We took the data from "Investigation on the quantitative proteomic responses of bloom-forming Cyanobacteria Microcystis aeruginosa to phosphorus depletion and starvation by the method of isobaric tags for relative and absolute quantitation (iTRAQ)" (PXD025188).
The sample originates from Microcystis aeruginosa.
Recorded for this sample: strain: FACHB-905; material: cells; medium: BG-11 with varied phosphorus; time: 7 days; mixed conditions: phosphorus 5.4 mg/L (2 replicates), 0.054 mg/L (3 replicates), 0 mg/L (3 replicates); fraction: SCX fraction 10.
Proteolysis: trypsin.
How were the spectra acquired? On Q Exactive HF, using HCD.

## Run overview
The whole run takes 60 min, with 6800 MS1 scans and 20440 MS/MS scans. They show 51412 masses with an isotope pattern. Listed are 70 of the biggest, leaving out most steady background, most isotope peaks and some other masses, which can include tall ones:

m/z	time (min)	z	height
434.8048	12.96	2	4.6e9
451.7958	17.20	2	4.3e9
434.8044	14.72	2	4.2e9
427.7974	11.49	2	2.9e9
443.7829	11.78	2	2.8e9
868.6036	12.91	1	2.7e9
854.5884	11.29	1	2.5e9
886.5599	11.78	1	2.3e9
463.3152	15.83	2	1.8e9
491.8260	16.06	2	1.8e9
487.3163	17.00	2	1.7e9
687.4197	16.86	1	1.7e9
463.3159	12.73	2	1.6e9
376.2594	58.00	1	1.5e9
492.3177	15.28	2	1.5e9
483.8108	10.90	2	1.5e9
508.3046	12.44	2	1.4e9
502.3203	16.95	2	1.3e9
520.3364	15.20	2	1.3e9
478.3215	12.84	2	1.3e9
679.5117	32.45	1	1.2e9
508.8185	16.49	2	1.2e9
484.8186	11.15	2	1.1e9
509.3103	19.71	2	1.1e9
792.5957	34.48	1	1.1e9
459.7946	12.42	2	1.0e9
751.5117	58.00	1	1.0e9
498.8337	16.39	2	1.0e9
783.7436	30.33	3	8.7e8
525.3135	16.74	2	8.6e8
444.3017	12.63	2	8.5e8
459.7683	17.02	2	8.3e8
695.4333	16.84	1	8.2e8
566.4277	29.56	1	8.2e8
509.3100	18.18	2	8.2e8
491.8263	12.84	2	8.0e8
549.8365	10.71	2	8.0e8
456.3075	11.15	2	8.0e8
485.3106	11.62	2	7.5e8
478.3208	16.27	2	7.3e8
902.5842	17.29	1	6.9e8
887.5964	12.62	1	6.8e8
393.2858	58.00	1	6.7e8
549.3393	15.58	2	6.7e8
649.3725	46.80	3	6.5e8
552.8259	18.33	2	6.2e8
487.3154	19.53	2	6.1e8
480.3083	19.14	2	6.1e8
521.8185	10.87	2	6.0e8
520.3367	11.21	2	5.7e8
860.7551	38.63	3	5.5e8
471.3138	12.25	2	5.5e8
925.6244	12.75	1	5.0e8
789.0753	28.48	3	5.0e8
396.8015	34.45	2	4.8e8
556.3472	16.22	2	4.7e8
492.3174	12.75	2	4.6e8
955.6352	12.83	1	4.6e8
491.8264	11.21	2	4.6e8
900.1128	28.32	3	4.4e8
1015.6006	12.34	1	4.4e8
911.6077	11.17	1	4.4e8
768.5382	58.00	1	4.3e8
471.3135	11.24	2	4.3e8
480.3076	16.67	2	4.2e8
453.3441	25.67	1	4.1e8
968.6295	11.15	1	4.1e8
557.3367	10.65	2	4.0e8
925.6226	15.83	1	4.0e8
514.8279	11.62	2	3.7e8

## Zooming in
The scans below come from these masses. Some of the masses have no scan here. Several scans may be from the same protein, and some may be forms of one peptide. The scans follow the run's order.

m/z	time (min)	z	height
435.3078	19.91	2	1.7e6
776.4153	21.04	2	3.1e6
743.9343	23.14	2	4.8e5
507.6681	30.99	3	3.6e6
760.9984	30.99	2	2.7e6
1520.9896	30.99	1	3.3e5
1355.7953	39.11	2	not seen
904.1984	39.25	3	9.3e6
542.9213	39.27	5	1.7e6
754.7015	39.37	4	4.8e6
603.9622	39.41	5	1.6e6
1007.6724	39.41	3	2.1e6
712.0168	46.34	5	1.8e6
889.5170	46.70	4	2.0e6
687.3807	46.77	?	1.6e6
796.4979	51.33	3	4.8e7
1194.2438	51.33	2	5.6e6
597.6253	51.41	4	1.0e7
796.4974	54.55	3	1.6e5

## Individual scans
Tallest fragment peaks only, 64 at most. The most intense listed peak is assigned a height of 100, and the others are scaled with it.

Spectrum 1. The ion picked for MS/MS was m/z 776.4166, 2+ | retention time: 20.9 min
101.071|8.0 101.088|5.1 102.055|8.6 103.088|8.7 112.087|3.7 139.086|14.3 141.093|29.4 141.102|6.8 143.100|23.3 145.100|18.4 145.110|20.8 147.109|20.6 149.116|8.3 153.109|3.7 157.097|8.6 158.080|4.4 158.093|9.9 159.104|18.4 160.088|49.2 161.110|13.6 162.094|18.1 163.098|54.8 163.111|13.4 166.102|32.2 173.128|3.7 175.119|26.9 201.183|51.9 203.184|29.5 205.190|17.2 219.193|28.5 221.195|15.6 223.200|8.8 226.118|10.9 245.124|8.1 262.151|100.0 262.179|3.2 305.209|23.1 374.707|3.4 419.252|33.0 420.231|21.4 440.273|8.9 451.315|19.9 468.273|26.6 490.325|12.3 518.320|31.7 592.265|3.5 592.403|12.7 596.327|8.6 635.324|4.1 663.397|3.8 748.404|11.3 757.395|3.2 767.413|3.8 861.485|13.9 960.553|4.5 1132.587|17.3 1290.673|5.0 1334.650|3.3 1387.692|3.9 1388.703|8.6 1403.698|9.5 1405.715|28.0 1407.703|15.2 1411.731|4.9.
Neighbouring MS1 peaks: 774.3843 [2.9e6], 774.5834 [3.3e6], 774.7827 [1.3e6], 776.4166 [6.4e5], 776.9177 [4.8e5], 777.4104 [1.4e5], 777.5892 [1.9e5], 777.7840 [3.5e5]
Top hit: [iTRAQ8plex]-DNTIIVASGDSR
Estimated confidence: 0.99
Protein: Chaperonin GroEL (groEL2, B0JMZ9)
Annotation: imm R-NH3 at 112.09, y(1)-NH3+ at 158.09, y(1)+ at 175.12, y(2)-NH3+ at 245.12, y(2)+ at 262.15, intact tag at 305.21, b(1)+ at 420.23, y(6)+ at 592.27, b(3)+ at 635.32, b(4)+ at 748.40, p-H2O++ at 767.41, b(5)+ at 861.49, b(6)+ at 960.55, y(11)+ at 1132.59, b(10)+ at 1290.67

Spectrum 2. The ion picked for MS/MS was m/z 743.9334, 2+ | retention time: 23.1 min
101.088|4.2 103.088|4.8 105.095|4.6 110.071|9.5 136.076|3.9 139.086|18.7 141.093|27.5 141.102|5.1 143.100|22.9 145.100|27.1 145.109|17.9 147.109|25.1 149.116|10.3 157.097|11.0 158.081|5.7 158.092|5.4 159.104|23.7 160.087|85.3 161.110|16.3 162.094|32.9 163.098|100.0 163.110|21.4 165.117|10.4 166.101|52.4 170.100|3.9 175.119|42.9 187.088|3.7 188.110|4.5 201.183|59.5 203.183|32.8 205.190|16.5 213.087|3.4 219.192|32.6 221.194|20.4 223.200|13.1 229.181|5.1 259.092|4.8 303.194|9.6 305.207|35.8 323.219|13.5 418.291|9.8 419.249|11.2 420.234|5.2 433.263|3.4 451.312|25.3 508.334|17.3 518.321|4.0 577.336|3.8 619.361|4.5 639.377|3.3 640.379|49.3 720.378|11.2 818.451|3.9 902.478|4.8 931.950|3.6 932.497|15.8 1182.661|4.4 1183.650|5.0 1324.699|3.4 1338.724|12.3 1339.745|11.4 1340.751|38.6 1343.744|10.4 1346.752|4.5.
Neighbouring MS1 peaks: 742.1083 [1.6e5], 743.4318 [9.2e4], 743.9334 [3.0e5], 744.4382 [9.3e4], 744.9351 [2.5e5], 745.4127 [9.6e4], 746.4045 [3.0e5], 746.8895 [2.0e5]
Top hit: [iTRAQ8plex]-NVTAGANPVALR
Estimated confidence: 0.50
Protein: Chaperonin GroEL (groEL2, B0JMZ9), if the peptide is right
Annotation: y(1)-NH3+ at 158.09, y(1)+ at 175.12, intact tag at 305.21, b(1)+ at 419.25, b(2)+ at 518.32, b(3)+ at 619.36, b(6)+ at 818.45, b(7)+ at 932.50

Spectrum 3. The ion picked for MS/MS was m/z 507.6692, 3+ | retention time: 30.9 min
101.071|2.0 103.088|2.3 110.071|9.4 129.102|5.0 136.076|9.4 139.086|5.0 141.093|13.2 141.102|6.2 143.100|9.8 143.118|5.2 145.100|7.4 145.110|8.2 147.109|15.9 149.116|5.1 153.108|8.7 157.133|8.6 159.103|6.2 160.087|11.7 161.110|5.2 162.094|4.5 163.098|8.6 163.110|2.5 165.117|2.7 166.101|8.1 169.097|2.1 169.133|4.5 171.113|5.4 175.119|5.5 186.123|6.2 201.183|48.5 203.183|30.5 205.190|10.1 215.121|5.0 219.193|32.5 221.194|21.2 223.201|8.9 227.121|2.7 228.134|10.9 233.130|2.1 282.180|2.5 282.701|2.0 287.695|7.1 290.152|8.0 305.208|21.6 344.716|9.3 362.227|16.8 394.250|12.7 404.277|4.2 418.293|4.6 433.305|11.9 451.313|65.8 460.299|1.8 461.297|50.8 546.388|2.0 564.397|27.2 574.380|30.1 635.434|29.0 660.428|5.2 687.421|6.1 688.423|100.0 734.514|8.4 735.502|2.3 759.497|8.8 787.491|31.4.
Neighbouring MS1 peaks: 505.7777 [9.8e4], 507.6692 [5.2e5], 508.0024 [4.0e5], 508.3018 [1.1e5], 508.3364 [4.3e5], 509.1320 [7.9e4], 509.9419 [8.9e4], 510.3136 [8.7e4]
Top hit: [iTRAQ8plex]-GVLNVVAIK[iTRAQ8plex]
Estimated confidence: 0.99
Protein: Chaperonin GroEL (groEL2, B0JMZ9)
Annotation: int. VA-CO at 143.12, int. VA at 171.11, int. LN at 228.13, y(2)++ at 282.70, intact tag at 305.21, b(1)+ at 362.23, a(2)+ at 433.31, y(1)+ at 451.31, b(2)+ at 461.30, a(3)+ at 546.39, y(2)+ at 564.40, b(3)+ at 574.38, y(3)+ at 635.43, a(4)+ at 660.43, b(4)+ at 688.42, a(5)+ at 759.50, b(5)+ at 787.49

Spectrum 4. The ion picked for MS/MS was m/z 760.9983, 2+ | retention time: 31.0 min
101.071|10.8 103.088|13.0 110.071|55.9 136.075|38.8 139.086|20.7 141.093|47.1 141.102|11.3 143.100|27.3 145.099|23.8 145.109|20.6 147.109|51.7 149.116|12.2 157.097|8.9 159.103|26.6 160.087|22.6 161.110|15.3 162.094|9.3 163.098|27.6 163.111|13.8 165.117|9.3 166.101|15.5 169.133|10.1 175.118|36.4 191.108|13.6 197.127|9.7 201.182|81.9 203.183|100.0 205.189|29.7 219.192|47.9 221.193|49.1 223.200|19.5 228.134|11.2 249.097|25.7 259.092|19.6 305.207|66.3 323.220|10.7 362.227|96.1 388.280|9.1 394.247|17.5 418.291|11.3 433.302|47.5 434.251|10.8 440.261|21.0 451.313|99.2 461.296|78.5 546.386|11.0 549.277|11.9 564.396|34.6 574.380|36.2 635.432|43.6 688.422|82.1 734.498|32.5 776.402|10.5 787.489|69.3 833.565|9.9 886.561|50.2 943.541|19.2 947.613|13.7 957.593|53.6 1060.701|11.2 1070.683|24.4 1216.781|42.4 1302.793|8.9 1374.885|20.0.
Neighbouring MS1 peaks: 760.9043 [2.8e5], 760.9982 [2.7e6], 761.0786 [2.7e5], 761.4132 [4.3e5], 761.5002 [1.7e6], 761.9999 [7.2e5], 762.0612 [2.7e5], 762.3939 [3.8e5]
Same neutral mass as scan 3, at another charge and at about the same time. Recurring here: scan 3's b(1)+, b(2)+, b(3)+, b(4)+, b(5)+, y(1)+, y(2)+ and y(3)+.
Top hit: [iTRAQ8plex]-GVLNVVAIK[iTRAQ8plex]
Estimated confidence: 0.99
Protein: Chaperonin GroEL (groEL2, B0JMZ9)
Annotation: intact tag at 305.21, b(1)+ at 362.23, a(2)+ at 433.30, y(1)+ at 451.31, b(2)+ at 461.30, a(3)+ at 546.39, y(2)+ at 564.40, b(3)+ at 574.38, y(3)+ at 635.43, b(4)+ at 688.42, y(4)+ at 734.50, b(5)+ at 787.49, y(5)+ at 833.57, b(6)+ at 886.56, y(6)+ at 947.61, b(7)+ at 957.59, y(7)+ at 1060.70, b(8)+ at 1070.68

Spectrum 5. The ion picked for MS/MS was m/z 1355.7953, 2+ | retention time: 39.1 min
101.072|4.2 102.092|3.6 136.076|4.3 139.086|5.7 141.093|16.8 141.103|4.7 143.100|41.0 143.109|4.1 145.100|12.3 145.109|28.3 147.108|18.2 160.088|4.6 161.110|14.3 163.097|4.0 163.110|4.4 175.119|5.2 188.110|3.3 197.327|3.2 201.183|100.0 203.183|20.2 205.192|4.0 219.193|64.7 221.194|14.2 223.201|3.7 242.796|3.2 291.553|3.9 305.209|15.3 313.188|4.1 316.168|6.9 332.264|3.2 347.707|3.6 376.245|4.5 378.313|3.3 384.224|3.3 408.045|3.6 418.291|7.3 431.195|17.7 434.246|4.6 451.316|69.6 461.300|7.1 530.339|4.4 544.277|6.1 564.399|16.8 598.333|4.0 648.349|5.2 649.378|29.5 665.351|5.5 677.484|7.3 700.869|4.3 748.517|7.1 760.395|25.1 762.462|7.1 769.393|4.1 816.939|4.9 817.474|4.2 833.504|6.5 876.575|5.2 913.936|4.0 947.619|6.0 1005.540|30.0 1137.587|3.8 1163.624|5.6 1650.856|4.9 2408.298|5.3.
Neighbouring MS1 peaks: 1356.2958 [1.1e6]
Top hit: TK[iTRAQ8plex]DLAGDGTTTATIIAQALIK[iTRAQ8plex]
Estimated confidence: 0.99
Protein: Chaperonin GroEL (groEL2, B0JMZ9)
Annotation: imm Q at 101.07, intact tag at 305.21, int. IAQ at 313.19, int. IAQA at 384.22, y(1)+ at 451.32, y(2)+ at 564.40, b(3)+ at 649.38, y(3)+ at 677.48, y(4)+ at 748.52, b(13)-H2O++ at 760.40, b(4)+ at 762.46, b(13)++ at 769.39, b(14)-H2O++ at 816.94, b(5)+ at 833.50, y(5)+ at 876.58, y(6)+ at 947.62, b(7)+ at 1005.54, b(9)+ at 1163.62, b(14)+ at 1650.86

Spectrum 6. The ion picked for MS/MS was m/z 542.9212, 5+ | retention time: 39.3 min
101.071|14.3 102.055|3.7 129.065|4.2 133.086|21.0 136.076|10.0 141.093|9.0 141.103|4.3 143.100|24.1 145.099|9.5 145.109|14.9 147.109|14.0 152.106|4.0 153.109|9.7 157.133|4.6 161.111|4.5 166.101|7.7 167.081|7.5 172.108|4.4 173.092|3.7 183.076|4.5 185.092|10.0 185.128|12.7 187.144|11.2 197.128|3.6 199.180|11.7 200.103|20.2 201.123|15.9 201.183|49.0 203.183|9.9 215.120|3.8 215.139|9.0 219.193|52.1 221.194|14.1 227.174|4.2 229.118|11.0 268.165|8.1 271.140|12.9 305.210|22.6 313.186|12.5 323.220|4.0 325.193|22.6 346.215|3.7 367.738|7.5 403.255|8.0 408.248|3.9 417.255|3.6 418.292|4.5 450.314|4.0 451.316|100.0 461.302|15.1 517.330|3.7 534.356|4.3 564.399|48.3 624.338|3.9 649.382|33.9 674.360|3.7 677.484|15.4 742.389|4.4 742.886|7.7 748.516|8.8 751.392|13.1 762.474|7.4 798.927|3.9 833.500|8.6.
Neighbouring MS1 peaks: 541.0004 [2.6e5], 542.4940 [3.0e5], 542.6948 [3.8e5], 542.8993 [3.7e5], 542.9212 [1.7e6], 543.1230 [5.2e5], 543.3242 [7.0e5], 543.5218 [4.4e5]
Same neutral mass as scan 5, in a different charge state and at about the same time. Recurring here: scan 5's b(3)+, b(4)+, b(5)+, y(1)+, y(2)+, y(3)+ and y(4)+.
Top hit: TK[iTRAQ8plex]DLAGDGTTTATIIAQALIK[iTRAQ8plex]
Estimated confidence: 0.90
Protein: Chaperonin GroEL (groEL2, B0JMZ9)
Annotation: imm Q at 101.07, int. AQA at 271.14, intact tag at 305.21, int. IAQ at 313.19, b(3)++ at 325.19, b(5)-H2O++ at 408.25, b(5)++ at 417.26, y(1)+ at 451.32, b(2)-NH3+ at 517.33, b(2)+ at 534.36, y(2)+ at 564.40, b(3)+ at 649.38, b(11)-H2O++ at 674.36, y(3)+ at 677.48, y(4)+ at 748.52, b(4)+ at 762.47, b(5)+ at 833.50

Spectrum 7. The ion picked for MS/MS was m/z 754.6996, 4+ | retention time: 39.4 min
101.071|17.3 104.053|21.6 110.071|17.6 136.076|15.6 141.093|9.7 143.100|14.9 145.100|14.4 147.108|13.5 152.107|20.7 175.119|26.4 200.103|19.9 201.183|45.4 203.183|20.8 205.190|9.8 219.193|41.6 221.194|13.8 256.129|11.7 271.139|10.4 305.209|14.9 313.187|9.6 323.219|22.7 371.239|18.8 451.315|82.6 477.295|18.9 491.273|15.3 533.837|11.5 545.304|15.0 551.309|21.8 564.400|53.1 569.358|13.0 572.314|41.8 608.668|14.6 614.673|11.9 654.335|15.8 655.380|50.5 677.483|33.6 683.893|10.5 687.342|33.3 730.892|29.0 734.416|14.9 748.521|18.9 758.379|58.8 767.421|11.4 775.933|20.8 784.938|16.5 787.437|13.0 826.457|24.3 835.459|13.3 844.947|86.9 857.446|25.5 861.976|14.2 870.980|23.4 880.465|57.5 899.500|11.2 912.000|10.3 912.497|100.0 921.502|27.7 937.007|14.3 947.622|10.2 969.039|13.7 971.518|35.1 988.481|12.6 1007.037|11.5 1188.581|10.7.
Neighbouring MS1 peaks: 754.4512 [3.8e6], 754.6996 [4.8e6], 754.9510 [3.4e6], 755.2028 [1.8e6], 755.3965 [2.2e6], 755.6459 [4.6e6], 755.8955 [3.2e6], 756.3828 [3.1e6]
Top hit: [iTRAQ8plex]-TK[iTRAQ8plex]DLAGDGTTTATIIAQALIK[iTRAQ8plex] selected as M+1
Estimated confidence: 0.99
Protein: Chaperonin GroEL (groEL2, B0JMZ9)
Annotation: imm Q at 101.07, int. AQA at 271.14, intact tag at 305.21, int. IAQ at 313.19, y(1)+ at 451.32, b(3)++ at 477.30, b(4)++ at 533.84, y(2)+ at 564.40, b(5)++ at 569.36, b(7)++ at 655.38, y(3)+ at 677.48, b(8)++ at 683.89, b(9)++ at 734.42, y(4)+ at 748.52, b(10)-H2O++ at 775.93, b(10)++ at 784.94, b(11)-H2O++ at 826.46, b(11)++ at 835.46, b(12)-H2O++ at 861.98, b(12)++ at 870.98, b(13)-H2O++ at 912.50, b(13)++ at 921.50, y(6)+ at 947.62, b(14)-H2O++ at 969.04

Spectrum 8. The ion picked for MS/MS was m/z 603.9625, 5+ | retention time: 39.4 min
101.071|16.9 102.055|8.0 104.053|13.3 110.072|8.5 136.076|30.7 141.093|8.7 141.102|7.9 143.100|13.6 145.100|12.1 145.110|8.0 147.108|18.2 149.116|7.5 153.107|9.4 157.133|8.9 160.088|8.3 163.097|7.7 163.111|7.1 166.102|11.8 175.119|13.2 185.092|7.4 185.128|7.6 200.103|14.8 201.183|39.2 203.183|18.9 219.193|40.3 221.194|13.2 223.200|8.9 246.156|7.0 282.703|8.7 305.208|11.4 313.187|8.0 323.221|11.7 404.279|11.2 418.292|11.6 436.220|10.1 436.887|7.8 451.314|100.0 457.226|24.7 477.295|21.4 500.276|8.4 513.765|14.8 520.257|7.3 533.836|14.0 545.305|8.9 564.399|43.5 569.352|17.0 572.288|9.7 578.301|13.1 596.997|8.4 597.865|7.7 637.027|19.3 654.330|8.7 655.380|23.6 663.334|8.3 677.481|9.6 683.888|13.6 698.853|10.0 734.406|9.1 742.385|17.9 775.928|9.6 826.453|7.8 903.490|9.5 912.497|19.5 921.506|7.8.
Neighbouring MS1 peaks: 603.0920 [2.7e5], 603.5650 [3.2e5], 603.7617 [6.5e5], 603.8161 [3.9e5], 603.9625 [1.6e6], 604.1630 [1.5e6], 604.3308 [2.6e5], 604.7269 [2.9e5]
Top hit: [iTRAQ8plex]-TK[iTRAQ8plex]DLAGDGTTTATIIAQALIK[iTRAQ8plex] selected as M+1
Estimated confidence: 0.98
Protein: Chaperonin GroEL (groEL2, B0JMZ9)
Annotation: imm Q at 101.07, y(2)++ at 282.70, int. IAQ at 313.19, y(1)+ at 451.31, b(3)++ at 477.30, b(4)++ at 533.84, y(2)+ at 564.40, b(5)++ at 569.35, b(6)++ at 597.87, b(7)++ at 655.38, y(3)+ at 677.48, b(8)++ at 683.89, b(9)++ at 734.41, b(10)-H2O++ at 775.93, b(11)-H2O++ at 826.45, b(13)-H2O++ at 912.50, b(13)++ at 921.51

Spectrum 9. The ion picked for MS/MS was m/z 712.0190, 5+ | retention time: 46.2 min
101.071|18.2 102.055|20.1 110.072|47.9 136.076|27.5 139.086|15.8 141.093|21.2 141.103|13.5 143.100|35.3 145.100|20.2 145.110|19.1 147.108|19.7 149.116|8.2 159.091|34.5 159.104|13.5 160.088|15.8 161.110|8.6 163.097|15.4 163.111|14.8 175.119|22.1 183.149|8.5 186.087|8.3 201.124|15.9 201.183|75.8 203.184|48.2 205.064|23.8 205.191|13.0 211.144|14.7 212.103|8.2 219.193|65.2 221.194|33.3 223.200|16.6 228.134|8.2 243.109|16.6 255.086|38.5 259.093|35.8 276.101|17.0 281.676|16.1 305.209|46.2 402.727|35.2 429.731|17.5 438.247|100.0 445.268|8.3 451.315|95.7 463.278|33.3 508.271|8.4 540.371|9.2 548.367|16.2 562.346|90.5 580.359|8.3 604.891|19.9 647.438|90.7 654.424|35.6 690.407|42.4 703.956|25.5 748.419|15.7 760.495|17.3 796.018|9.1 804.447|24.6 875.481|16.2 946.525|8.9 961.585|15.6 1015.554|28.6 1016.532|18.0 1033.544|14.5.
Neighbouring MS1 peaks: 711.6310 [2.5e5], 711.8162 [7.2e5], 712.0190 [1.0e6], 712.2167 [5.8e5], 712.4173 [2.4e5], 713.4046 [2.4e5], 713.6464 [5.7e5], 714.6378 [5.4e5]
Top hit: [iTRAQ8plex]-SAVQNAASIAGM[Oxidation]VLTTEALVVEK[iTRAQ8plex]PVK[iTRAQ8plex] selected as M+1
Estimated confidence: 0.99
Protein: Chaperonin GroEL (groEL2, B0JMZ9)
Annotation: imm Q at 101.07, imm E at 102.06, int. AGM[Oxidation] at 276.10, intact tag at 305.21, b(2)-H2O+ at 445.27, y(1)+ at 451.32, b(2)+ at 463.28, y(4)++ at 540.37, b(3)+ at 562.35, y(5)++ at 604.89, y(3)+ at 647.44, y(6)++ at 654.42, b(4)+ at 690.41, y(7)++ at 703.96, y(8)++ at 760.50, y(9)++ at 796.02, b(5)+ at 804.45, b(6)+ at 875.48, b(7)+ at 946.53, y(12)++ at 961.59, b(8)-NH3+ at 1016.53, b(8)+ at 1033.54

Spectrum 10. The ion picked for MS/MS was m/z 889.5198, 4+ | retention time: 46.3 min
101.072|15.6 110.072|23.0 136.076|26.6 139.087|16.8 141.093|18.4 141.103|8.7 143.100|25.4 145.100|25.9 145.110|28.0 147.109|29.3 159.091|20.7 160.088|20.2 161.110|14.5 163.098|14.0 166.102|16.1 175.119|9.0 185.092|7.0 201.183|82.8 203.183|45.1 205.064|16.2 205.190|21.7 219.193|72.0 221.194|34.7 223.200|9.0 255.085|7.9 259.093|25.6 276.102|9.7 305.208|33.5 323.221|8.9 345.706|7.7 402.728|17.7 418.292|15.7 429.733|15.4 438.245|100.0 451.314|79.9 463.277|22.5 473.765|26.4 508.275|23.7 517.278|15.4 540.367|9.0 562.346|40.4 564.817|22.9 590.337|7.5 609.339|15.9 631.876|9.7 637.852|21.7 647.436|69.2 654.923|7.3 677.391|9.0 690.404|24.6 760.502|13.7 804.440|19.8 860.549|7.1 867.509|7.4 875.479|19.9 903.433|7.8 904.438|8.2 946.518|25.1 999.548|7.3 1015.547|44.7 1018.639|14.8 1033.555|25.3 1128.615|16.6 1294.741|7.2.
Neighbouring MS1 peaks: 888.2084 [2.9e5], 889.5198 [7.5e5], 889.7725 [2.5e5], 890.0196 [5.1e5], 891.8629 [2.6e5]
Top hit: [iTRAQ8plex]-SAVQNAASIAGM[Oxidation]VLTTEALVVEK[iTRAQ8plex]PVK[iTRAQ8plex]
Estimated confidence: 0.90
Protein: Chaperonin GroEL (groEL2, B0JMZ9)
Annotation: imm Q at 101.07, int. AGM[Oxidation] at 276.10, intact tag at 305.21, y(1)+ at 451.31, b(2)+ at 463.28, y(4)++ at 540.37, b(3)+ at 562.35, y(3)+ at 647.44, b(4)+ at 690.40, y(8)++ at 760.50, b(5)+ at 804.44, y(10)++ at 860.55, b(6)+ at 875.48, b(7)+ at 946.52, b(8)-H2O+ at 1015.55, b(8)+ at 1033.56, b(9)-H2O+ at 1128.62

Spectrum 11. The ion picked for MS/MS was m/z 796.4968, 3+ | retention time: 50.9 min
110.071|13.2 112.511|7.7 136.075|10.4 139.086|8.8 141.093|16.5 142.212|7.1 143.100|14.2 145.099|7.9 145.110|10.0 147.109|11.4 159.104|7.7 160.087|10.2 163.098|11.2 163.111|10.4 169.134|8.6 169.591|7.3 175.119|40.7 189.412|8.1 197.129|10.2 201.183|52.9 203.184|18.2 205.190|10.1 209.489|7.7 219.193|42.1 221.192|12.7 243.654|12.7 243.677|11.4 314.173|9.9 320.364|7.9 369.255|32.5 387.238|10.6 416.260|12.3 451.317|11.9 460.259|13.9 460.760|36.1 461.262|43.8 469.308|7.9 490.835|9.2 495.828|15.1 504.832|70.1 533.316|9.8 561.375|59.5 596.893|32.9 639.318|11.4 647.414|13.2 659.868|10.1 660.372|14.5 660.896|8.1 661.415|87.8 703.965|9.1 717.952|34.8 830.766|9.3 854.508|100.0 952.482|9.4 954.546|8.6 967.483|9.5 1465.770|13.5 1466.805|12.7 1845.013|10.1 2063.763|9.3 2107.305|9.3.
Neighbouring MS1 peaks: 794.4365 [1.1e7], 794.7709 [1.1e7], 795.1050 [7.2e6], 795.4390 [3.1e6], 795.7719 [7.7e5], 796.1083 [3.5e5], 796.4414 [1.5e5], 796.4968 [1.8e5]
Top hit: [iTRAQ8plex]-K[iTRAQ8plex]ISAIAELVPVLEAVAR
Estimated confidence: 0.99
Protein: Chaperonin GroEL (groEL2, B0JMZ9)
Annotation: int. VP-CO at 169.13, y(1)+ at 175.12, int. VP at 197.13, b(1)++ at 369.26, y(4)+ at 416.26, b(3)++ at 469.31, b(4)-H2O++ at 495.83, b(4)++ at 504.83, b(5)++ at 561.38, b(6)++ at 596.89, b(7)++ at 661.42, b(8)++ at 717.95, y(8)+ at 854.51

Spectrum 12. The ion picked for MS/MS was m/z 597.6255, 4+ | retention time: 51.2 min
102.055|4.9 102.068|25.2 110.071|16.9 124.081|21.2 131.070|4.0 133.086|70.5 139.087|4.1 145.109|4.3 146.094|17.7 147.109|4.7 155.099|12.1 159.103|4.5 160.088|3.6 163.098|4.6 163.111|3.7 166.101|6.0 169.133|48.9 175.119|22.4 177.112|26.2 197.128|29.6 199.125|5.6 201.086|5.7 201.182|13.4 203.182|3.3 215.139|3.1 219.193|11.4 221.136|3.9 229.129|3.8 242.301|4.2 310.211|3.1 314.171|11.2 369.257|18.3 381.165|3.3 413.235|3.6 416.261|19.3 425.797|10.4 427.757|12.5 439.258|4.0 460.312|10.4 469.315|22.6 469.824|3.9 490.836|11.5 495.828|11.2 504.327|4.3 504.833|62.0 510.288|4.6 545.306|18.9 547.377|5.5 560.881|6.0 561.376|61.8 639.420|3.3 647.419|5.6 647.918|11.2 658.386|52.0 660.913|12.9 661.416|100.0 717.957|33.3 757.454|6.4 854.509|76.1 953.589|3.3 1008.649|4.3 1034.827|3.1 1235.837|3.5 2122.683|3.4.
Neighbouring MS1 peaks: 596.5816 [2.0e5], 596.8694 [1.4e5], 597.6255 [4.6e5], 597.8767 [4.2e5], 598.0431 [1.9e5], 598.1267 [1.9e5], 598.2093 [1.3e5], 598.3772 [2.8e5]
Same neutral mass as scan 11, in a different charge state and at about the same time. The peaks in common include scan 11's b(3)++, b(4)++, b(5)++, b(7)++, b(8)++, y(1)+, y(4)+ and y(8)+.
Top hit: [iTRAQ8plex]-K[iTRAQ8plex]ISAIAELVPVLEAVAR
Estimated confidence: 0.99
Protein: Chaperonin GroEL (groEL2, B0JMZ9)
Annotation: imm E at 102.06, int. VP-CO at 169.13, y(1)+ at 175.12, int. VP at 197.13, int. AE at 201.09, y(2)-NH3+ at 229.13, int. LVP at 310.21, int. IAE at 314.17, b(1)++ at 369.26, int. AELV at 413.24, y(4)+ at 416.26, b(2)++ at 425.80, y(8)++ at 427.76, b(3)-H2O++ at 460.31, b(3)++ at 469.32, b(4)-H2O++ at 495.83, b(4)++ at 504.83, int. PVLEA at 510.29, y(5)+ at 545.31, b(5)++ at 561.38, y(6)+ at 658.39, b(7)++ at 661.42, b(8)++ at 717.96, y(7)+ at 757.45, y(8)+ at 854.51, y(9)+ at 953.59, b(4)+ at 1008.65

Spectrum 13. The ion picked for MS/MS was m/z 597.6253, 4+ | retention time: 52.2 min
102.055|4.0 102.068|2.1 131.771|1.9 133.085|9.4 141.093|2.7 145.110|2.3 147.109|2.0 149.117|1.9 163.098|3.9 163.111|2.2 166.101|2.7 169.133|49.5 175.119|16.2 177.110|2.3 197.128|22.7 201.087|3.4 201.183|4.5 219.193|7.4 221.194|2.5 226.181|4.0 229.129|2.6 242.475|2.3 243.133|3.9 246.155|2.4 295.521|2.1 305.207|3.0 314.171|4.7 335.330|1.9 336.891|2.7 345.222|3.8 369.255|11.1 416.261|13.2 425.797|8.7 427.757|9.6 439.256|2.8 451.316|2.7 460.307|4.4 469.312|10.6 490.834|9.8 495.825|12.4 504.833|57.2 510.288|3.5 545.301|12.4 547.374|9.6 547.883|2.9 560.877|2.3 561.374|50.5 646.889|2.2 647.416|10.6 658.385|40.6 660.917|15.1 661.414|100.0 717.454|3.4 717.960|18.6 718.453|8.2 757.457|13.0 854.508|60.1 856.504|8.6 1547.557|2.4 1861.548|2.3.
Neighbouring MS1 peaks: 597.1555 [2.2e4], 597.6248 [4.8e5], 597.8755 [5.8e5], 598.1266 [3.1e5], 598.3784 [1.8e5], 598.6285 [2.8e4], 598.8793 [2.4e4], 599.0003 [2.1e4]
Same precursor as scan 12. Recurring here: that scan's b(8)++, y(1)+, y(4)+, y(5)+, y(6)+, y(7)+, y(8)+ and y(8)++.
Top hit: [iTRAQ8plex]-K[iTRAQ8plex]ISAIAELVPVLEAVAR
Estimated confidence: 0.99
Protein: Chaperonin GroEL (groEL2, B0JMZ9)
Annotation: imm E at 102.06, int. VP-CO at 169.13, y(1)+ at 175.12, int. VP at 197.13, int. AE at 201.09, y(2)-NH3+ at 229.13, int. EL at 243.13, y(2)+ at 246.16, int. IAE at 314.17, y(3)+ at 345.22, b(1)++ at 369.26, y(4)+ at 416.26, b(2)++ at 425.80, y(8)++ at 427.76, int. ELVP at 439.26, b(3)-H2O++ at 460.31, b(3)++ at 469.31, b(4)-H2O++ at 495.83, b(4)++ at 504.83, int. PVLEA at 510.29, y(5)+ at 545.30, b(5)++ at 561.37, y(6)+ at 658.39, b(7)++ at 661.41, b(8)++ at 717.96, y(7)+ at 757.46, y(8)+ at 854.51

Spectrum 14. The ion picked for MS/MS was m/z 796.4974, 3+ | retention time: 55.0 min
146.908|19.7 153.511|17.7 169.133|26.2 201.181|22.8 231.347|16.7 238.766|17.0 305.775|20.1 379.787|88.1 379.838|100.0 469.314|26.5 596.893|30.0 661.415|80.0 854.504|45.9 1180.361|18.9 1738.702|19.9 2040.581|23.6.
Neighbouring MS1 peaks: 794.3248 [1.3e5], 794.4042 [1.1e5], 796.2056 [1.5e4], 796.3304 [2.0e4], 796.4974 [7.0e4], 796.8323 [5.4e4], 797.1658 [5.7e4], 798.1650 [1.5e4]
The same neutral mass as scan 13, in a different charge state, but 3 min later. The peaks in common include scan 13's b(3)++, b(7)++ and y(8)+.
Top hit: [iTRAQ8plex]-K[iTRAQ8plex]ISAIAELVPVLEAVAR
Estimated confidence: 0.90
Protein: Chaperonin GroEL (groEL2, B0JMZ9)
Annotation: b(3)++ at 469.31, b(6)++ at 596.89, b(7)++ at 661.42, y(8)+ at 854.50

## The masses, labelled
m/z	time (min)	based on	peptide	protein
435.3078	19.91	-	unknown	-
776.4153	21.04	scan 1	[iTRAQ8plex]-DNTIIVASGDSR	groEL2
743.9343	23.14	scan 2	[iTRAQ8plex]-NVTAGANPVALR (only a guess)	groEL2, if the peptide is right
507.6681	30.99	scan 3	[iTRAQ8plex]-GVLNVVAIK[iTRAQ8plex]	groEL2
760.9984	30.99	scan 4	[iTRAQ8plex]-GVLNVVAIK[iTRAQ8plex]	groEL2
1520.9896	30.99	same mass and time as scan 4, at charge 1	[iTRAQ8plex]-GVLNVVAIK[iTRAQ8plex]	groEL2
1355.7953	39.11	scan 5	TK[iTRAQ8plex]DLAGDGTTTATIIAQALIK[iTRAQ8plex]	groEL2
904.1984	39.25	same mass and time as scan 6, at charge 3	TK[iTRAQ8plex]DLAGDGTTTATIIAQALIK[iTRAQ8plex]	groEL2
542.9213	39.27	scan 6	TK[iTRAQ8plex]DLAGDGTTTATIIAQALIK[iTRAQ8plex]	groEL2
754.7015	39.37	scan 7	[iTRAQ8plex]-TK[iTRAQ8plex]DLAGDGTTTATIIAQALIK[iTRAQ8plex] selected as M+1	groEL2
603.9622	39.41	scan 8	[iTRAQ8plex]-TK[iTRAQ8plex]DLAGDGTTTATIIAQALIK[iTRAQ8plex] selected as M+1	groEL2
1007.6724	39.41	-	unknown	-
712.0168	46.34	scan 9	[iTRAQ8plex]-SAVQNAASIAGM[Oxidation]VLTTEALVVEK[iTRAQ8plex]PVK[iTRAQ8plex] selected as M+1	groEL2
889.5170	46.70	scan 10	[iTRAQ8plex]-SAVQNAASIAGM[Oxidation]VLTTEALVVEK[iTRAQ8plex]PVK[iTRAQ8plex]	groEL2
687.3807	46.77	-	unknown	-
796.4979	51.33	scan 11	[iTRAQ8plex]-K[iTRAQ8plex]ISAIAELVPVLEAVAR	groEL2
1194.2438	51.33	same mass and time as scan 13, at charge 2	[iTRAQ8plex]-K[iTRAQ8plex]ISAIAELVPVLEAVAR	groEL2
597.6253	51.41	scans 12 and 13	[iTRAQ8plex]-K[iTRAQ8plex]ISAIAELVPVLEAVAR	groEL2
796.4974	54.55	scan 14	[iTRAQ8plex]-K[iTRAQ8plex]ISAIAELVPVLEAVAR	groEL2

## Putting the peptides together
- Scans 1, 3, 4, 5, 6, 7, 8, 9, 10, 11, 12, 13 and 14: 5 peptides of Chaperonin GroEL (groEL2, B0JMZ9). These scans cover residues 80-100, 224-240, 267-275, 326-337 and 504-529 of its 557 residues. Scan 2 may belong here too.